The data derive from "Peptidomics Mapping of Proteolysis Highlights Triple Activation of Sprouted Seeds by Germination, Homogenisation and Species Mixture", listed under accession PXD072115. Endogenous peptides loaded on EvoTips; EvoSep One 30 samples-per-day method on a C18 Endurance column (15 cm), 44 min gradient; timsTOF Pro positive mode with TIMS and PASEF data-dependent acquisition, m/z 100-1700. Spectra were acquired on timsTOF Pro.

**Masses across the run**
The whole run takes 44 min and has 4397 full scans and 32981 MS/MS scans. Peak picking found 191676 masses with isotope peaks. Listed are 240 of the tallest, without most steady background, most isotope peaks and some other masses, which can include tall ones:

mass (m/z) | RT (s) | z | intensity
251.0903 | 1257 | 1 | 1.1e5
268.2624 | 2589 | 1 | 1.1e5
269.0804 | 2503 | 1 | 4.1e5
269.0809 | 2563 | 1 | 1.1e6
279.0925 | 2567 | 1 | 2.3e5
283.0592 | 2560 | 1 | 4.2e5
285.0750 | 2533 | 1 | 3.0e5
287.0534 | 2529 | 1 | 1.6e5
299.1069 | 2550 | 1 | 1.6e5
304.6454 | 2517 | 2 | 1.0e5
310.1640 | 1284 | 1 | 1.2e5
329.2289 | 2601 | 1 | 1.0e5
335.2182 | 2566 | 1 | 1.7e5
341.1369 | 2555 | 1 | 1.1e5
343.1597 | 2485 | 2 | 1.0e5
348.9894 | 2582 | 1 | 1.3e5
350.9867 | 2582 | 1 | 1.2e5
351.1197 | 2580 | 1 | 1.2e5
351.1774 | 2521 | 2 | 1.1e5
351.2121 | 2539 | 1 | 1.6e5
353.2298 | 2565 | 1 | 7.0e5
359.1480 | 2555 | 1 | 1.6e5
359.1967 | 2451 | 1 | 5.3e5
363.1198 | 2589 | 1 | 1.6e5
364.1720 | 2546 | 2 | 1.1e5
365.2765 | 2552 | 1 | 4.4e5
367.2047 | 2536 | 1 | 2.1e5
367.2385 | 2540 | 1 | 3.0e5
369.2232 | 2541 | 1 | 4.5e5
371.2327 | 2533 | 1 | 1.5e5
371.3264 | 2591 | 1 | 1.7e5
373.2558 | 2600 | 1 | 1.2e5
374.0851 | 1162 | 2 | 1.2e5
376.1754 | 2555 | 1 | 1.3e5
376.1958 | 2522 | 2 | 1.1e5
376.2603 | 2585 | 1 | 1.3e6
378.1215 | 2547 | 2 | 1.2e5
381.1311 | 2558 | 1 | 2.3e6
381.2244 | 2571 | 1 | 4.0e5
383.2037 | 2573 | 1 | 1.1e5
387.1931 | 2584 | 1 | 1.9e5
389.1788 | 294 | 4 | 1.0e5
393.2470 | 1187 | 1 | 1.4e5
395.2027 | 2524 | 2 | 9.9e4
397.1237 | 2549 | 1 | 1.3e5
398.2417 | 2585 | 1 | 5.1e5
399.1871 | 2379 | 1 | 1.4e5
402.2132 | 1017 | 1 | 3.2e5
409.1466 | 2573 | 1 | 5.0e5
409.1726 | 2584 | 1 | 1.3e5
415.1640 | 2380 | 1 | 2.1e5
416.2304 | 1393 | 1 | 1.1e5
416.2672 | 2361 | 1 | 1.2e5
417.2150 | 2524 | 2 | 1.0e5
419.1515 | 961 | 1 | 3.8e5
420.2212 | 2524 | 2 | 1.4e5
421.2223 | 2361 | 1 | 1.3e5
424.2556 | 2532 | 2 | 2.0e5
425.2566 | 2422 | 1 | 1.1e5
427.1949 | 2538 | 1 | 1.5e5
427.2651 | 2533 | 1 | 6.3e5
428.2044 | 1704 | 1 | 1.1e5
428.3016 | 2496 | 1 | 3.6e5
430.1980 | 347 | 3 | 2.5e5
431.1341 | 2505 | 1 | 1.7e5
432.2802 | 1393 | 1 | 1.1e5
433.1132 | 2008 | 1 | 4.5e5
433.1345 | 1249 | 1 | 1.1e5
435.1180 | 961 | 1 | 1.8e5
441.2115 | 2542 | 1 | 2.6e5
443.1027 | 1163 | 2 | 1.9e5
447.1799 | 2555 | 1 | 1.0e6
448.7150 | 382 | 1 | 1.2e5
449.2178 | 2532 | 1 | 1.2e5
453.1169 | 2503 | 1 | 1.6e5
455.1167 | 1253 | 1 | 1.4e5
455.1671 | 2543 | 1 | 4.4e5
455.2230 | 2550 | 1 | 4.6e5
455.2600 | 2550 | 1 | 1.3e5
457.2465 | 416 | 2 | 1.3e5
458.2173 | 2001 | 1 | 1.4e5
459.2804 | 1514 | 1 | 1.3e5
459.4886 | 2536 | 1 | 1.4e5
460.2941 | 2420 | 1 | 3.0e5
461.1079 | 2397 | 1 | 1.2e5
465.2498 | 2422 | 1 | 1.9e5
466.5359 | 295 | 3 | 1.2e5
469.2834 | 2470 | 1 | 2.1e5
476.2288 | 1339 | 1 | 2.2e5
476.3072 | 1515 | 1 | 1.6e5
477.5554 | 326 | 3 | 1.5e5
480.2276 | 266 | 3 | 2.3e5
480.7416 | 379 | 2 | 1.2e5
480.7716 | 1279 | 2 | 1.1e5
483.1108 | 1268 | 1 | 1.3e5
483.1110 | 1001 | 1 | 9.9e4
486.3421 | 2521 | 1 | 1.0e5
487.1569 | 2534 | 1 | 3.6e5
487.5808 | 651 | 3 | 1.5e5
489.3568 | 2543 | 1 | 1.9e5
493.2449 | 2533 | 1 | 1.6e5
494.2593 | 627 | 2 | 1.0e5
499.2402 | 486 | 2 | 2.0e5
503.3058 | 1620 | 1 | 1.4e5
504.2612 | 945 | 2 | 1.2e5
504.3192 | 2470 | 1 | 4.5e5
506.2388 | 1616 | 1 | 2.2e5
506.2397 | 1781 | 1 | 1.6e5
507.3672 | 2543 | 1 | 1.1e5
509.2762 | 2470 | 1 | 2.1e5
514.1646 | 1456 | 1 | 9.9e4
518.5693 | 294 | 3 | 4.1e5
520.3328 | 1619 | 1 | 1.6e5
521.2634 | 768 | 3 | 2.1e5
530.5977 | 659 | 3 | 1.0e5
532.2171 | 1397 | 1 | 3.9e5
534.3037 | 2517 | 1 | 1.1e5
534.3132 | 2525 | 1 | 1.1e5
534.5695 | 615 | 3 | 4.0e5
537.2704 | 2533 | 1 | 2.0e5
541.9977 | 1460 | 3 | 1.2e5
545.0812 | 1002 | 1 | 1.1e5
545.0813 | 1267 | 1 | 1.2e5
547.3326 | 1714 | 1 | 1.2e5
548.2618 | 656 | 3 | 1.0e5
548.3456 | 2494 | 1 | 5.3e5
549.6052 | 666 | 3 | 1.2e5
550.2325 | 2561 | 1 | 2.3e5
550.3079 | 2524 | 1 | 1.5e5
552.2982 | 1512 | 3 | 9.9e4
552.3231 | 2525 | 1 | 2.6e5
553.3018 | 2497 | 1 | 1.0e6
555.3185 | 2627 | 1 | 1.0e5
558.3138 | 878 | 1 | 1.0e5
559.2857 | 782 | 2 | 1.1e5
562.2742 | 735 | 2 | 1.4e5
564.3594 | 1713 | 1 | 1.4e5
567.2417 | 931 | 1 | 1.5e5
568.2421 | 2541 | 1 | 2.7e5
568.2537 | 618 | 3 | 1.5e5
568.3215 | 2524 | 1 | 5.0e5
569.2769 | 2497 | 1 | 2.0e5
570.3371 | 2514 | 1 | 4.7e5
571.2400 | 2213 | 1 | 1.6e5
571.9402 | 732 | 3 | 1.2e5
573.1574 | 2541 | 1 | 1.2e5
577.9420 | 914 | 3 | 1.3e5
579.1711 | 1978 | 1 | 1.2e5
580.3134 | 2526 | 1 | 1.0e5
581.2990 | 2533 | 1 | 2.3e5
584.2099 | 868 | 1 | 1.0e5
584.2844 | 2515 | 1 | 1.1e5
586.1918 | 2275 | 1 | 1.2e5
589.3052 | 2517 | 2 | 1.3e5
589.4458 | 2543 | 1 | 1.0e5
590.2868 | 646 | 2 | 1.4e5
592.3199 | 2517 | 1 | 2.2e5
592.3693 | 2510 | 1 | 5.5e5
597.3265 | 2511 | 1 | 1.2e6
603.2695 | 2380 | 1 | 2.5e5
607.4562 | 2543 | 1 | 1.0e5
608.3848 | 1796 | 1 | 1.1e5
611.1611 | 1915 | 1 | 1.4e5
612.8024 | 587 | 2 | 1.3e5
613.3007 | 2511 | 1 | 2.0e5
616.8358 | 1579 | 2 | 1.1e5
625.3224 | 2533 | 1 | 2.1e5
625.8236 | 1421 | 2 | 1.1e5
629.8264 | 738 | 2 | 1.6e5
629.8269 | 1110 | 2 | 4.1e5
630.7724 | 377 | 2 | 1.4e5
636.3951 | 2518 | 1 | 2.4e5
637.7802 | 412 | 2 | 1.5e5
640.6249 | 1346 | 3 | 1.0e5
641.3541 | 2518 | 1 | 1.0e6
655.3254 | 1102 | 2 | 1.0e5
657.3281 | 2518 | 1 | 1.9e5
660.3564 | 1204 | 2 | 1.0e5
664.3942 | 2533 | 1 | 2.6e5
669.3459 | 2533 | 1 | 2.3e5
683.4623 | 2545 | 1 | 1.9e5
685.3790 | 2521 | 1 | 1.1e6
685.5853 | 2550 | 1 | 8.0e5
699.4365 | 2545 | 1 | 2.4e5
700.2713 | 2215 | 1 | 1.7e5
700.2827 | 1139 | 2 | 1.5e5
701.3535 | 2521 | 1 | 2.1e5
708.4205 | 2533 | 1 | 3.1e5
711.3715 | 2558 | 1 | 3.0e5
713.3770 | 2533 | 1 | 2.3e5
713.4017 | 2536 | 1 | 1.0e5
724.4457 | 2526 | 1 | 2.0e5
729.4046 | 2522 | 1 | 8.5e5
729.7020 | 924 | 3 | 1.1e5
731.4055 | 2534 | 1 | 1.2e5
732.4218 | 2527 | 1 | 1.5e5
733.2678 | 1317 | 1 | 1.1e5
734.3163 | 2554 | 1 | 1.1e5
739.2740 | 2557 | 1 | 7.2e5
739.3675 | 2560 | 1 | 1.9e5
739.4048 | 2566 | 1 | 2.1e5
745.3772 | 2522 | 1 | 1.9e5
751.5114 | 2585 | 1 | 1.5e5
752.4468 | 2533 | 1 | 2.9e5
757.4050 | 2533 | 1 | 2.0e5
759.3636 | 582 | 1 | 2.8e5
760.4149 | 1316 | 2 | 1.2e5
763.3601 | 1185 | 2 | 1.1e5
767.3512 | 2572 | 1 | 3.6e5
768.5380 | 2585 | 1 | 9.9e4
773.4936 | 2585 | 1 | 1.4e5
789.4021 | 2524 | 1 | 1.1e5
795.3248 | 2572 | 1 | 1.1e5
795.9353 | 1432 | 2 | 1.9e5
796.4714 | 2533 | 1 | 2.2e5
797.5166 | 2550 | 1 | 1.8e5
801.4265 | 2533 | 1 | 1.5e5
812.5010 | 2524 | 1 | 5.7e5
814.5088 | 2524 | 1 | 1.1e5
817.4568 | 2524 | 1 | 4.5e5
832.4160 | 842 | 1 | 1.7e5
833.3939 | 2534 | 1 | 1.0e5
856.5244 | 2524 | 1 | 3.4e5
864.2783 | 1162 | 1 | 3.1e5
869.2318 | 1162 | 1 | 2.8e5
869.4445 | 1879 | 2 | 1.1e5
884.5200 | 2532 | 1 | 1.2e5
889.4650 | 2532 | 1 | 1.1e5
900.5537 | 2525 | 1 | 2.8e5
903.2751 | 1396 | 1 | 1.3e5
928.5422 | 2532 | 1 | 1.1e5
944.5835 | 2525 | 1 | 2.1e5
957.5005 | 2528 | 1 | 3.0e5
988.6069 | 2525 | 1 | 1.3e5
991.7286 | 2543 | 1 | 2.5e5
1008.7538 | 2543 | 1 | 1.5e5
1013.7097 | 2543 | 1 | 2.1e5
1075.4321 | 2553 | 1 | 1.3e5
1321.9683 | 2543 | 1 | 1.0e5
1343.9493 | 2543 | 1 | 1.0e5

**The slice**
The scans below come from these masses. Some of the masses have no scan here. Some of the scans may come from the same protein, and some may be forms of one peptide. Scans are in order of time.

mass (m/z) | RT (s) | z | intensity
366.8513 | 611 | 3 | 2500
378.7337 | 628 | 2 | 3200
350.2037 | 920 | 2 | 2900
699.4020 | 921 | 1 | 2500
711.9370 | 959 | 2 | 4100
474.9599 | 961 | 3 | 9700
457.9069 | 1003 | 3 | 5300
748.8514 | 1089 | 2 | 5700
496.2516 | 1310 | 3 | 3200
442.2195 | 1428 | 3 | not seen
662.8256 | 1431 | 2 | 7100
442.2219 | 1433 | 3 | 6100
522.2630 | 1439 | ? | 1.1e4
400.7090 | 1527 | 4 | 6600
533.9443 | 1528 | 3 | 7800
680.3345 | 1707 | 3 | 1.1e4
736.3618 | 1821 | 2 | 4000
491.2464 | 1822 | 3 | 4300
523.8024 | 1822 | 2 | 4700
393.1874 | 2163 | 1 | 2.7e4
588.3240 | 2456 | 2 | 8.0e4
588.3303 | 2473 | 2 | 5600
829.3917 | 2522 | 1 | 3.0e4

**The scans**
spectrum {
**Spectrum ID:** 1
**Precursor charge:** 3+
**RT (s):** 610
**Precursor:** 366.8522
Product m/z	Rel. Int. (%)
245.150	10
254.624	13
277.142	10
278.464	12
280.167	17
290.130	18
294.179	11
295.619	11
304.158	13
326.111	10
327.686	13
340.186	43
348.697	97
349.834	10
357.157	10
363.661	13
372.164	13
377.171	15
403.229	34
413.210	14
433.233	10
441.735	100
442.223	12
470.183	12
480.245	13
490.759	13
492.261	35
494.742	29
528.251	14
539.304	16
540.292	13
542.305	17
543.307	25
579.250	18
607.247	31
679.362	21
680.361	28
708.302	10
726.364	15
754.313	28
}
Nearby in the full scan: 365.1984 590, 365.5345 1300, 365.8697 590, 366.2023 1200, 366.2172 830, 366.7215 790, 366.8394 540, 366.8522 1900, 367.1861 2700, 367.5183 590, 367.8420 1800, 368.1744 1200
Best match: DTWHRVER (prob. 99%)
Matched peaks: 280.167 -> y4++; 304.158 -> y2; 340.186 -> y5-NH3++; 348.697 -> y5++; 403.229 -> y3; 441.735 -> y6++; 480.245 -> WHR internal; 492.261 -> y7++; 542.305 -> y4-NH3; 679.362 -> y5-NH3

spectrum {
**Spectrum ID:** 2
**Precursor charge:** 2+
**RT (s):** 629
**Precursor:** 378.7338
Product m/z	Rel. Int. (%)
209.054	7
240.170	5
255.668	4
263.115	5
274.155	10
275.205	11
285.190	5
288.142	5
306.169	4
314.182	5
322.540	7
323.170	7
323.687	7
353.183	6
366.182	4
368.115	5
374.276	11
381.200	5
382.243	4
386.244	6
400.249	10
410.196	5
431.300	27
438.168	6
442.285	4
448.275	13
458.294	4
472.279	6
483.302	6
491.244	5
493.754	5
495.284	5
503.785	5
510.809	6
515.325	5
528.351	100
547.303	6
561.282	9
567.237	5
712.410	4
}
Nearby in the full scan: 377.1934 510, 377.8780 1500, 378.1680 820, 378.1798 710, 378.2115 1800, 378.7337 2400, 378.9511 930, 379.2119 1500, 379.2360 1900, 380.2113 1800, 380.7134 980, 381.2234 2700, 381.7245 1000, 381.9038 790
Best match: DLPGVKK (prob. 98%)
Matched peaks: 275.205 -> y2; 285.190 -> GVK internal; 374.276 -> y3; 382.243 -> PGVK internal; 431.300 -> y4; 528.351 -> y5

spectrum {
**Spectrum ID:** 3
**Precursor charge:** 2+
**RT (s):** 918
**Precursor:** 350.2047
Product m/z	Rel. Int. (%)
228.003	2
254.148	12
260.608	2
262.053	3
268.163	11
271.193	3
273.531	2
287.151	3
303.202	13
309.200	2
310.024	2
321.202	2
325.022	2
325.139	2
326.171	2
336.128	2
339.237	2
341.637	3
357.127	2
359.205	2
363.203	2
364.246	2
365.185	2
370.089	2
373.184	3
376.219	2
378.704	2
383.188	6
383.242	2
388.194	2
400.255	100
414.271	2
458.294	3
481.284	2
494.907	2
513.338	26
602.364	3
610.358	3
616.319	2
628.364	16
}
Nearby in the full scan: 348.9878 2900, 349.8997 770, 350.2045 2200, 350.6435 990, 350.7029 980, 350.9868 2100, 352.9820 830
Best match: ADLPGVK (prob. 98%)
Matched peaks: 254.148 -> PGV internal; 268.163 -> LPG internal; 303.202 -> y3; 326.171 -> DLP internal; 400.255 -> y4; 513.338 -> y5; 610.358 -> y6-H2O; 628.364 -> y6

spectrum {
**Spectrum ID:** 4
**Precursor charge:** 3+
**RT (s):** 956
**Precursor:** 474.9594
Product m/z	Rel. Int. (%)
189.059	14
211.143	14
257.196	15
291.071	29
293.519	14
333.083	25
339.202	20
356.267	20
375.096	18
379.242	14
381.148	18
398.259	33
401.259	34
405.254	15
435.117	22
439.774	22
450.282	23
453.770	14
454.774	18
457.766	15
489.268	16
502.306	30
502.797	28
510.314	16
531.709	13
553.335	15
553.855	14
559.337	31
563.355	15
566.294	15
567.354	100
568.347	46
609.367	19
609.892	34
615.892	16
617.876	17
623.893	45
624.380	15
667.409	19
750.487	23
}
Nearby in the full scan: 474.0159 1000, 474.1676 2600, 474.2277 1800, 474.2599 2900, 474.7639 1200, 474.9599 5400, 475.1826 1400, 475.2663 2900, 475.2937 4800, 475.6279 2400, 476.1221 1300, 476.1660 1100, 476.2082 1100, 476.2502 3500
Best match: VKKPDVKPIQITG (prob. 99%)
Matched peaks: 211.143 -> b2-NH3; 339.202 -> PIQ internal; 356.267 -> b3; 398.259 -> b7++; 553.335 -> PIQIT internal; 567.354 -> b10++; 568.347 -> b5; 623.893 -> b11++; 667.409 -> b6

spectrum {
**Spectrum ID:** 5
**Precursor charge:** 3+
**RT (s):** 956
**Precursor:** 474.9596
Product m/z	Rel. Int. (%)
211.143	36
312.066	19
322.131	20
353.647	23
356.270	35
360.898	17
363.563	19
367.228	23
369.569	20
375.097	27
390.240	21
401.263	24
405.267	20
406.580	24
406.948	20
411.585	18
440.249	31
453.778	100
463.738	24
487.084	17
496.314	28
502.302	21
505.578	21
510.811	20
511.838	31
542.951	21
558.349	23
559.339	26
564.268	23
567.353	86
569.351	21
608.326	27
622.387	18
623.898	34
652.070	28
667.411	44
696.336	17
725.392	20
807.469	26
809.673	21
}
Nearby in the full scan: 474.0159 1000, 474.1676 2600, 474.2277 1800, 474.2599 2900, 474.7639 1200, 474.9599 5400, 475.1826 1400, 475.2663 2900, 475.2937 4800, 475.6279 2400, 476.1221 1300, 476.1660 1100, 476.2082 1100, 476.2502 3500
The same precursor as scan 4 and at about the same time. Recurring here: that scan's b3, b6, b10++ and b11++.
Best match: VKKPDVKPIQITG (prob. 65%)
Matched peaks: 211.143 -> b2-NH3; 356.270 -> b3; 440.249 -> KPDV internal; 558.349 -> b10-H2O++; 567.353 -> b10++; 623.898 -> b11++; 667.411 -> b6

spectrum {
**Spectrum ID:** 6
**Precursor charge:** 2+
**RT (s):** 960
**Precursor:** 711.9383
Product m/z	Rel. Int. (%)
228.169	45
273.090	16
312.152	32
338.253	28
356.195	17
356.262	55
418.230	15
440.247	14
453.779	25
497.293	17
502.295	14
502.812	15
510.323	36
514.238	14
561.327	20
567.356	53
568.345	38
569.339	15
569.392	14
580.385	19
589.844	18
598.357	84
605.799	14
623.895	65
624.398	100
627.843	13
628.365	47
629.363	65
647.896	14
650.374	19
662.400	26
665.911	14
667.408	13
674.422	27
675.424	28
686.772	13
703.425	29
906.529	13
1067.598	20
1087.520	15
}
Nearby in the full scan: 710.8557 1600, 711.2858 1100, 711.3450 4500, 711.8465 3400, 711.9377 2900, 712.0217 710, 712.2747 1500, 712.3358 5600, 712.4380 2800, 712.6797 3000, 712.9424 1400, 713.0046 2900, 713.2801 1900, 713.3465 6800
Same neutral mass as scan 4, in a different charge state and at about the same time. Shared peaks include that scan's b3, b5, b6, b10++ and b11++.
Best match: VKKPDVKPIQITG (prob. 99%)
Matched peaks: 228.169 -> b2; 312.152 -> PDV internal; 338.253 -> b3-H2O; 356.262 -> b3; 418.230 -> y4; 440.247 -> KPDV internal; 567.356 -> b10++; 568.345 -> b5; 589.844 -> y11-NH3++; 598.357 -> y11++; 623.895 -> b11++; 628.365 -> y6; 662.400 -> y12++; 665.911 -> b12-NH3++; 667.408 -> b6; 674.422 -> b12++; 703.425 -> precursor-NH3++; 1067.598 -> y10

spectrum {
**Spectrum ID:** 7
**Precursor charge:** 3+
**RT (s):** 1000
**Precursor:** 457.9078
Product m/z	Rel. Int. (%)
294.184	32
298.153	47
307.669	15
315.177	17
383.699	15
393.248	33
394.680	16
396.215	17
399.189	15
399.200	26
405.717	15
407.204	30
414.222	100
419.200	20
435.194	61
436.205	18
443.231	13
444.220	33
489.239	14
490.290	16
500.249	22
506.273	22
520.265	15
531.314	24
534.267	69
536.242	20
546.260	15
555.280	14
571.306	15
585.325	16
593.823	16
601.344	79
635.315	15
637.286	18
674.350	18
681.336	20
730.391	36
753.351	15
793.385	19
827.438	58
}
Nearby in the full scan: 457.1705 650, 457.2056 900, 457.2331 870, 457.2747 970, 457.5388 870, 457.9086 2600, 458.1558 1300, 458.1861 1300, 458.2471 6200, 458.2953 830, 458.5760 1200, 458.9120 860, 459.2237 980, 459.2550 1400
Best match: WKETPEAHVFK (prob. 99%)
Matched peaks: 294.184 -> y2; 298.153 -> b2-NH3; 315.177 -> b2; 393.248 -> y3; 399.189 -> TPEA internal; 405.717 -> y7-NH3++; 414.222 -> y7++; 435.194 -> PEAH internal; 444.220 -> b3; 520.265 -> y9-H2O++; 534.267 -> PEAHV internal; 601.344 -> y5; 681.336 -> PEAHVF internal; 730.391 -> y6; 753.351 -> b6-H2O; 827.438 -> y7

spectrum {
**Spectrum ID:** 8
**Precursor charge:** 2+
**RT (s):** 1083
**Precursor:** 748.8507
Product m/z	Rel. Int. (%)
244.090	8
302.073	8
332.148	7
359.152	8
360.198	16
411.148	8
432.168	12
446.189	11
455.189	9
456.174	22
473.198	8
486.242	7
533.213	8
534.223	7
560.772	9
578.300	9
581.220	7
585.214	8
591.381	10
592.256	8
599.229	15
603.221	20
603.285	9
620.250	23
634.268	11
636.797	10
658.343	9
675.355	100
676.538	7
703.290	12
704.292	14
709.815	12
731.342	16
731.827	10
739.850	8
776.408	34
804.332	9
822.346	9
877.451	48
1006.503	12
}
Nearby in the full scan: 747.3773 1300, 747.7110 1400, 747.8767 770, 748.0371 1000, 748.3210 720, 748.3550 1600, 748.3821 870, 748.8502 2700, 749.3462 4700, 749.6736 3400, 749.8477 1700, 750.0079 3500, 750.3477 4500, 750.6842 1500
Best match: STSTNETTPFANAR (prob. 99%)
Matched peaks: 244.090 -> NE internal; 359.152 -> b4-H2O; 360.198 -> y3; 432.168 -> STNE internal; 446.189 -> TNET internal; 473.198 -> b5-H2O; 560.772 -> y10++; 578.300 -> y5; 592.256 -> a6; 603.221 -> b6-NH3; 620.250 -> b6; 675.355 -> y6; 703.290 -> b7-H2O; 739.850 -> precursor-H2O++; 776.408 -> y7; 804.332 -> b8-H2O; 822.346 -> b8; 877.451 -> y8; 1006.503 -> y9

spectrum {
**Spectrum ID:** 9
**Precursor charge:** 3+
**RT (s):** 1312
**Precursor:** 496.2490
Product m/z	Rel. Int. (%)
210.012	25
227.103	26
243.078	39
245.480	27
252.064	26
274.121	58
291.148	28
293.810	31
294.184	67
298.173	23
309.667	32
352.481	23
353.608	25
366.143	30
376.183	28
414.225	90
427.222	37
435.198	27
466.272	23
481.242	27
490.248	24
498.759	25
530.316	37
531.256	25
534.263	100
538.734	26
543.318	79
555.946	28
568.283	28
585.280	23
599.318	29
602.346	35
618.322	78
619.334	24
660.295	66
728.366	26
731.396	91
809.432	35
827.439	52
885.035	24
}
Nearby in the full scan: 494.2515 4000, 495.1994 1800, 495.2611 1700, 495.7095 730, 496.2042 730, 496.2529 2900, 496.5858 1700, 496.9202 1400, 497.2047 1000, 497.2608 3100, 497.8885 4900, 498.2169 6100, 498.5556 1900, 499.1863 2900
Against scan 7, the neutral mass is about 115.02 Da heavier. The peaks in common include scan 7's y2, y7 and y7++.
Best match: DWKETPEAHVFK (prob. 65%)
Matched peaks: 274.121 -> a2; 294.184 -> y2; 414.225 -> y7++; 435.198 -> PEAH internal; 490.248 -> precursor-H2O+++; 530.316 -> y4; 538.734 -> b9-H2O++; 660.295 -> b5; 809.432 -> y7-H2O; 827.439 -> y7

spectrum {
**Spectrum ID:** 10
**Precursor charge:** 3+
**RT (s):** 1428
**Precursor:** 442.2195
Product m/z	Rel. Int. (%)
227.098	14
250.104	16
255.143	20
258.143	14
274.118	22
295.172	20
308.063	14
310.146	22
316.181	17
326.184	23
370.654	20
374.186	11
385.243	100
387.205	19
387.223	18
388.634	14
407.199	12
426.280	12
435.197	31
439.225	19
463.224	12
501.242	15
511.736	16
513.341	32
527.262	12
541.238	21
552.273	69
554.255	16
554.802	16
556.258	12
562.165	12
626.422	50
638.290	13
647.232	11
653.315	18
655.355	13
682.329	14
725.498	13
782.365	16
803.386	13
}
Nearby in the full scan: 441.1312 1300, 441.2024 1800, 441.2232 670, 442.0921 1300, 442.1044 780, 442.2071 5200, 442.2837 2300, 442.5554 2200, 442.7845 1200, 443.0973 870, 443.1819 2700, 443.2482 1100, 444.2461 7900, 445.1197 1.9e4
Best match: IDWKETPEAHV (prob. 99%)
Matched peaks: 255.143 -> y2; 326.184 -> y3; 387.205 -> a3; 552.273 -> y5; 653.315 -> y6; 782.365 -> y7

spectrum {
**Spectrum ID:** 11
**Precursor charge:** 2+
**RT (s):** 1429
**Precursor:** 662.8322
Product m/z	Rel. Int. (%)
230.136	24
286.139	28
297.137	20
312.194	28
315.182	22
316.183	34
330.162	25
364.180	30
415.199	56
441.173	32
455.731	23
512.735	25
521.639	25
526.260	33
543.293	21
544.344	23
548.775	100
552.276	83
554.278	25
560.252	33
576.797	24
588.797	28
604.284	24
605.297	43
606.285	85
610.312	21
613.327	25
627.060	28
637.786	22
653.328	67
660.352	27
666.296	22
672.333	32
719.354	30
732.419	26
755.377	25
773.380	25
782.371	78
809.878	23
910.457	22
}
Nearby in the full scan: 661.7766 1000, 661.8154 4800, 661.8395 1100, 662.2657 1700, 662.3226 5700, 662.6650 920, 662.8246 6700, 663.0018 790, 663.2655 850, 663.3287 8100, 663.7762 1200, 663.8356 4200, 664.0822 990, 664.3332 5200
The same neutral mass as scan 10, at another charge and at about the same time. Shared peaks include that scan's y5, y6 and y7.
Best match: IDWKETPEAHV (prob. 99%)
Matched peaks: 315.182 -> WK internal; 415.199 -> b3; 455.731 -> y8++; 526.260 -> b4-NH3; 543.293 -> b4; 548.775 -> y9++; 552.276 -> y5; 604.284 -> b10++; 606.285 -> y10++; 653.328 -> y6; 672.333 -> b5; 755.377 -> b6-H2O; 773.380 -> b6; 782.371 -> y7; 910.457 -> y8

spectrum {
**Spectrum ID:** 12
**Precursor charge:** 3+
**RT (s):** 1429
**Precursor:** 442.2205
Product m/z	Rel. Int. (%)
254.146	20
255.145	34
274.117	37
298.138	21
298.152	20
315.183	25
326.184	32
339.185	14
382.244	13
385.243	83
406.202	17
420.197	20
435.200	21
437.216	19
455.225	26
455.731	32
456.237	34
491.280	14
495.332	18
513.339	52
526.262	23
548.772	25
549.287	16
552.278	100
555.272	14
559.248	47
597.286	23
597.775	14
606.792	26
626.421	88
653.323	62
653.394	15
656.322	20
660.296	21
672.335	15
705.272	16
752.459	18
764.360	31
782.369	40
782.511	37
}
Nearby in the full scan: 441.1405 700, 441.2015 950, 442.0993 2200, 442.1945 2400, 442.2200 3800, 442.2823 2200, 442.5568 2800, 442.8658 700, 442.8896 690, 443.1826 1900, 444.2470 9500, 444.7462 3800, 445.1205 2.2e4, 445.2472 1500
Same precursor as scan 10 and at about the same time. Shared peaks include that scan's y2, y3, y5, y6 and y7.
Best match: IDWKETPEAHV (prob. 99%)
Matched peaks: 255.145 -> y2; 298.138 -> PEA internal; 326.184 -> y3; 435.200 -> PEAH internal; 437.216 -> y4-H2O; 455.225 -> y4; 455.731 -> y8++; 456.237 -> y8++ iso1; 526.262 -> b4-NH3; 548.772 -> y9++; 552.278 -> y5; 559.248 -> DWKE internal; 597.286 -> y10-H2O++; 597.775 -> y10-NH3++; 653.323 -> y6; 672.335 -> b5; 764.360 -> y7-H2O; 782.369 -> y7

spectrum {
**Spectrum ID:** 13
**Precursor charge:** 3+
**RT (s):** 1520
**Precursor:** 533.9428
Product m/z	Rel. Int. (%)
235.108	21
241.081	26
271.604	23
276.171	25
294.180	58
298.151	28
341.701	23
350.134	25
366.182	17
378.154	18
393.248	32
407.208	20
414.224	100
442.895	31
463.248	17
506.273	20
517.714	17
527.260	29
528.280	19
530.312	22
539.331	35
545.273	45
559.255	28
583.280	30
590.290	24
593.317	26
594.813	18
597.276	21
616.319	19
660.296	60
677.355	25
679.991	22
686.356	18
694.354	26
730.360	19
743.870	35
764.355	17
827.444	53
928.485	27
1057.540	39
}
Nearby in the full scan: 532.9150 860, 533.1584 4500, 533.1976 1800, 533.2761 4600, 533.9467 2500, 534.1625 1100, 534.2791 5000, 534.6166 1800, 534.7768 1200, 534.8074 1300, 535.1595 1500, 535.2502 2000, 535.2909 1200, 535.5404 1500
Compared with scan 7, the neutral mass is about 228.11 Da heavier. Shared peaks include that scan's y2, y3, y7 and y7++.
Best match: IDWKETPEAHVFK (prob. 99%)
Matched peaks: 276.171 -> y2-H2O; 294.180 -> y2; 393.248 -> y3; 414.224 -> y7++; 530.312 -> y4; 545.273 -> WKET internal; 593.317 -> y10++; 677.355 -> y11-H2O++; 686.356 -> y11++; 743.870 -> y12++; 827.444 -> y7; 928.485 -> y8; 1057.540 -> y9

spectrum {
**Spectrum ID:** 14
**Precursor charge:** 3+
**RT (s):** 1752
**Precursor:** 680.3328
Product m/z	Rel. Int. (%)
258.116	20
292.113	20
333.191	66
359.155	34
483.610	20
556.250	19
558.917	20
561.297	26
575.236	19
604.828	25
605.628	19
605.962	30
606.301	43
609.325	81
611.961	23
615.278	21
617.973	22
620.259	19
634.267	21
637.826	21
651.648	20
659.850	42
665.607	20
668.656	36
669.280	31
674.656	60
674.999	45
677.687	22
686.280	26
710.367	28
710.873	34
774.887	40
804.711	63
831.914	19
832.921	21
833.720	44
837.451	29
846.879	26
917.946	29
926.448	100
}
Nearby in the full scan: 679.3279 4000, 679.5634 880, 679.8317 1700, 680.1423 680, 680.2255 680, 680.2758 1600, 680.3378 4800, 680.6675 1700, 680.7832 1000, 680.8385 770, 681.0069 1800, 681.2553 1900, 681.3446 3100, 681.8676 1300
Best match: STSTNETTPFANARIDWK (prob. 90%)
Matched peaks: 333.191 -> y2; 359.155 -> b4-H2O; 561.297 -> y4; 609.325 -> y10++; 620.259 -> b6; 659.850 -> y11++; 674.656 -> precursor-NH3+++; 710.367 -> y12++; 710.873 -> y12++ iso1; 774.887 -> y13++; 831.914 -> y14++

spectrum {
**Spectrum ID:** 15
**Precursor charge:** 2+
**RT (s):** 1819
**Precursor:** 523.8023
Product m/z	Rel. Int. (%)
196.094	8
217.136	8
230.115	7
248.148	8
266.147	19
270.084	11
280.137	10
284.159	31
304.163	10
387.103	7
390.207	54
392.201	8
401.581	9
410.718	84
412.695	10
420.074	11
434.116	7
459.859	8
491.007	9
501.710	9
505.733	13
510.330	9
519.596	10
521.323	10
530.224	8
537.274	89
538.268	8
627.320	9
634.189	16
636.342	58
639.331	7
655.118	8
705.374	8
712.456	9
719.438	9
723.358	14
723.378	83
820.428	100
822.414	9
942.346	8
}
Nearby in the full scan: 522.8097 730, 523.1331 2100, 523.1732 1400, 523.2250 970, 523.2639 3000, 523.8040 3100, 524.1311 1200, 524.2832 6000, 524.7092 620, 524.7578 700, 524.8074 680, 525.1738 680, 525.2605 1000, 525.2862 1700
Best match: LIPSVFGTGR (prob. 50%); IIPSVFGTGR (prob. 50%)
These differ only by I and L, which have the same mass.
Matched peaks for the leading candidate: 266.147 -> PSV-H2O internal; 284.159 -> PSV internal; 304.163 -> VFG internal; 390.207 -> y4; 410.718 -> y8++; 510.330 -> b5; 537.274 -> y5; 636.342 -> y6; 705.374 -> y7-H2O; 723.378 -> y7; 820.428 -> y8

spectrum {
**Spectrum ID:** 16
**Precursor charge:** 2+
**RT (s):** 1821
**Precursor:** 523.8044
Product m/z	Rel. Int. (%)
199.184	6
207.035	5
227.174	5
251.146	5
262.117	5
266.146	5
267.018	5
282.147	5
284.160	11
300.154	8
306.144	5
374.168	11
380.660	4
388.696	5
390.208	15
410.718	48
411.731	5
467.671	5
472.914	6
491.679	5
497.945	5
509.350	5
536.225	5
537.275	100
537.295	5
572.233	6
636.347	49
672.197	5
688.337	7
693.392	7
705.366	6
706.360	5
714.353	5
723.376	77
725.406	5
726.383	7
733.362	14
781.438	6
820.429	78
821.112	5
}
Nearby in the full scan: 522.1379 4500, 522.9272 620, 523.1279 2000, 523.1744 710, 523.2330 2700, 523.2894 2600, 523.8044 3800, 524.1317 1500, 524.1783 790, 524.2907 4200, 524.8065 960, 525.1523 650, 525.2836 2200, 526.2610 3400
Best match: LIPSVFGTGR (prob. 50%); IIPSVFGTGR (prob. 50%)
These differ only by I and L, which have the same mass.
Matched peaks for the leading candidate: 227.174 -> b2; 284.160 -> PSV internal; 306.144 -> FGT internal; 390.208 -> y4; 410.718 -> y8++; 537.275 -> y5; 636.347 -> y6; 705.366 -> y7-H2O; 723.376 -> y7; 820.429 -> y8

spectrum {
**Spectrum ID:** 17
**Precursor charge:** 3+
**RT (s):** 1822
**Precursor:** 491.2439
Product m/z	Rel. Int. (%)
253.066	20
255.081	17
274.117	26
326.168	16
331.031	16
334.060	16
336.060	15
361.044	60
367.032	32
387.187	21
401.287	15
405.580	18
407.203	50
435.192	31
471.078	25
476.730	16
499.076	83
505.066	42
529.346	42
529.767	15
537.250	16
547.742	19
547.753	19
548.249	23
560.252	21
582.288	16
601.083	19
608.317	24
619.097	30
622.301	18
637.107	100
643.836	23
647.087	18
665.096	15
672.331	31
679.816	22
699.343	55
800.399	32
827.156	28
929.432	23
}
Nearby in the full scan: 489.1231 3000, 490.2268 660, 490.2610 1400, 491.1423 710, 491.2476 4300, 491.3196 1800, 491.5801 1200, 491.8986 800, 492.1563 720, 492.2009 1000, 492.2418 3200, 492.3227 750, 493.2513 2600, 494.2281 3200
Relative to scan 13, this peptide measures about 128.10 Da lighter. Moved by the same mass, divided by the ion's charge: scan 13's y7 to 699.343 (y6 here), y8 to 800.399 (y7 here), y9 to 929.432 (y8 here), y11++ to 622.301 (y10++ here), y12++ to 679.816 (y11++ here).
Best match: IDWKETPEAHVF (prob. 90%)
Matched peaks: 387.187 -> b6++; 622.301 -> y10++; 672.331 -> b5; 679.816 -> y11++; 699.343 -> y6; 800.399 -> y7; 929.432 -> y8

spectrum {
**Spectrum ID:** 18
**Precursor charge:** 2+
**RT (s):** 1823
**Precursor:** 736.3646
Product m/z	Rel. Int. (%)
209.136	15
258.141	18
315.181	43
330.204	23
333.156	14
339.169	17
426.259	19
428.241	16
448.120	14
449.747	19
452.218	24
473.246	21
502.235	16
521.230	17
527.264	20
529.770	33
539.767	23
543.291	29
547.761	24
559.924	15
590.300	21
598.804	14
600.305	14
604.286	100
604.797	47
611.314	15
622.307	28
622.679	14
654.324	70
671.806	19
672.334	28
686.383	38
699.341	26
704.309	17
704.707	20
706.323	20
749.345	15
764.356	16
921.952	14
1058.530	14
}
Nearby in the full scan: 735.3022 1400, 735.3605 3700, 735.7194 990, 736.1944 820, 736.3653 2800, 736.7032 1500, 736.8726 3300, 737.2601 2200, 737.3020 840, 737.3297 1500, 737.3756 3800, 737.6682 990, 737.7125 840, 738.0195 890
Same neutral mass as scan 17, at another charge and at about the same time. Recurring here: scan 17's b5, y6 and y10++.
Best match: IDWKETPEAHVF (prob. 99%)
Matched peaks: 473.246 -> y4; 543.291 -> b4; 604.286 -> b10++; 622.307 -> y10++; 654.324 -> b5-H2O; 672.334 -> b5; 699.341 -> y6

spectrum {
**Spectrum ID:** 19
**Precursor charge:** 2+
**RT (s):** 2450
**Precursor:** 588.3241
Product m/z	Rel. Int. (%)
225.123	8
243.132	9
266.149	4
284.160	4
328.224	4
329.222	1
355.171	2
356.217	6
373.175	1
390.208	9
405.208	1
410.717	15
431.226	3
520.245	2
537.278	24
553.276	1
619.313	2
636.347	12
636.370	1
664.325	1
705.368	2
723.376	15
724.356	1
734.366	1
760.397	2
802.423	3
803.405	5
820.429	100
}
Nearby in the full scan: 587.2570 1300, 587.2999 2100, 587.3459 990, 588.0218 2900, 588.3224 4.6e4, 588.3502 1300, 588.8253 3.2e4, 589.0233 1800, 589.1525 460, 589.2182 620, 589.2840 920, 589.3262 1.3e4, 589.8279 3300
Best match: [Acetyl]-SLIPSVFGTGR (prob. 50%); [Acetyl]-SIIPSVFGTGR (prob. 50%)
These differ only by I and L, which have the same mass.
Matched peaks for the leading candidate: 225.123 -> b2-H2O; 243.132 -> b2; 266.149 -> PSV-H2O internal; 284.160 -> PSV internal; 328.224 -> a3; 356.217 -> b3; 390.208 -> y4; 410.717 -> y8++; 431.226 -> PSVF internal; 520.245 -> y5-NH3; 537.278 -> y5; 619.313 -> y6-NH3; 636.347 -> y6; 705.368 -> y7-H2O; 723.376 -> y7; 802.423 -> y8-H2O; 803.405 -> y8-NH3; 820.429 -> y8

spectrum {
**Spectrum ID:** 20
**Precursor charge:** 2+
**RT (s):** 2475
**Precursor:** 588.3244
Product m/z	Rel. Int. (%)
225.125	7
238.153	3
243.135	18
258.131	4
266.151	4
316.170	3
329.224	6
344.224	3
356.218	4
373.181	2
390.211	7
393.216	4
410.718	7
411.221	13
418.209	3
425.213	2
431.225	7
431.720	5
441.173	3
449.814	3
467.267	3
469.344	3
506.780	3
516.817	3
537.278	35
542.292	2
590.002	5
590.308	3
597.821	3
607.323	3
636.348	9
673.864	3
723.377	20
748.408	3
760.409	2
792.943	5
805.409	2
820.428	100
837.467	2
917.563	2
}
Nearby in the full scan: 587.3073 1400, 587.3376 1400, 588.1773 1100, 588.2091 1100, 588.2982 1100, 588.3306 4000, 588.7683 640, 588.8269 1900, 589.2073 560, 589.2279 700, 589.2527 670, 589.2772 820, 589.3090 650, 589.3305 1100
Best match: [Acetyl]-SLIPSVFGTGR (prob. 50%); [Acetyl]-SIIPSVFGTGR (prob. 50%)
These differ only by I and L, which have the same mass.
Matched peaks for the leading candidate: 225.125 -> b2-H2O; 243.135 -> b2; 356.218 -> b3; 373.181 -> y4-NH3; 390.211 -> y4; 410.718 -> y8++; 431.225 -> PSVF internal; 467.267 -> y9++; 537.278 -> y5; 636.348 -> y6; 723.377 -> y7; 820.428 -> y8

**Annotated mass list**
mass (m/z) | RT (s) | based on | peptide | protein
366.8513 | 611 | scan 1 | DTWHRVER | 17.5 kDa class I heat shock protein-like (A0A1S2XNB4)
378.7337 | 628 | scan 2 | DLPGVKK | 17.5 kDa class I heat shock protein-like (A0A1S2XNB4)
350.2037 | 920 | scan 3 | ADLPGVK | 17.5 kDa class I heat shock protein-like (A0A1S2XNB4)
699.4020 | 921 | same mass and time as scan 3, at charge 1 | ADLPGVK | 17.5 kDa class I heat shock protein-like (A0A1S2XNB4)
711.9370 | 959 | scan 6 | VKKPDVKPIQITG | 17.5 kDa class I heat shock protein-like (A0A1S2XNB4)
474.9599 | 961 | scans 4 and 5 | VKKPDVKPIQITG | 17.5 kDa class I heat shock protein-like (A0A1S2XNB4)
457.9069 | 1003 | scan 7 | WKETPEAHVFK | 17.5 kDa class I heat shock protein-like (A0A1S2XNB4)
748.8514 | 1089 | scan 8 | STSTNETTPFANAR | 17.5 kDa class I heat shock protein-like (A0A1S2XNB4)
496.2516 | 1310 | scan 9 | DWKETPEAHVFK (uncertain) | 17.5 kDa class I heat shock protein-like (A0A1S2XNB4), if the peptide is right
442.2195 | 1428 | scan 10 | IDWKETPEAHV | 17.5 kDa class I heat shock protein-like (A0A1S2XNB4)
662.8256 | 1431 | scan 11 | IDWKETPEAHV | 17.5 kDa class I heat shock protein-like (A0A1S2XNB4)
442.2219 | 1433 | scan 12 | IDWKETPEAHV | 17.5 kDa class I heat shock protein-like (A0A1S2XNB4)
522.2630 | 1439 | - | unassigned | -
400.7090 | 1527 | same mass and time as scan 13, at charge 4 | IDWKETPEAHVFK | 17.5 kDa class I heat shock protein-like (A0A1S2XNB4)
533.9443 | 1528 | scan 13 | IDWKETPEAHVFK | 17.5 kDa class I heat shock protein-like (A0A1S2XNB4)
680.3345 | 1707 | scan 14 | STSTNETTPFANARIDWK | 17.5 kDa class I heat shock protein-like (A0A1S2XNB4)
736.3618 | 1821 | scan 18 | IDWKETPEAHVF | 17.5 kDa class I heat shock protein-like (A0A1S2XNB4)
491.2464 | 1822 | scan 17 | IDWKETPEAHVF | 17.5 kDa class I heat shock protein-like (A0A1S2XNB4)
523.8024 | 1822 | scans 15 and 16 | LIPSVFGTGR (I or L uncertain) | 17.5 kDa class I heat shock protein-like (A0A1S2XNB4)
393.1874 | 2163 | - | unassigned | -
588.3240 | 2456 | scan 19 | [Acetyl]-SLIPSVFGTGR (I or L uncertain) | 17.5 kDa class I heat shock protein-like (A0A1S2XNB4)
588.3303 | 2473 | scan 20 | [Acetyl]-SLIPSVFGTGR (I or L uncertain) | 17.5 kDa class I heat shock protein-like (A0A1S2XNB4)
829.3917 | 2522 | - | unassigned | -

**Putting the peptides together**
- Scans 1, 2, 3, 4, 6, 7, 8, 10, 11, 12, 13, 14, 15, 16, 17, 18, 19 and 20: 12 peptides of 17.5 kDa class I heat shock protein-like (LOC101513658, A0A1S2XNB4). These scans cover residues 2-12, 34-68, 96-103 and 141-153 of its 153 residues. Scans 5 and 9 may belong here too.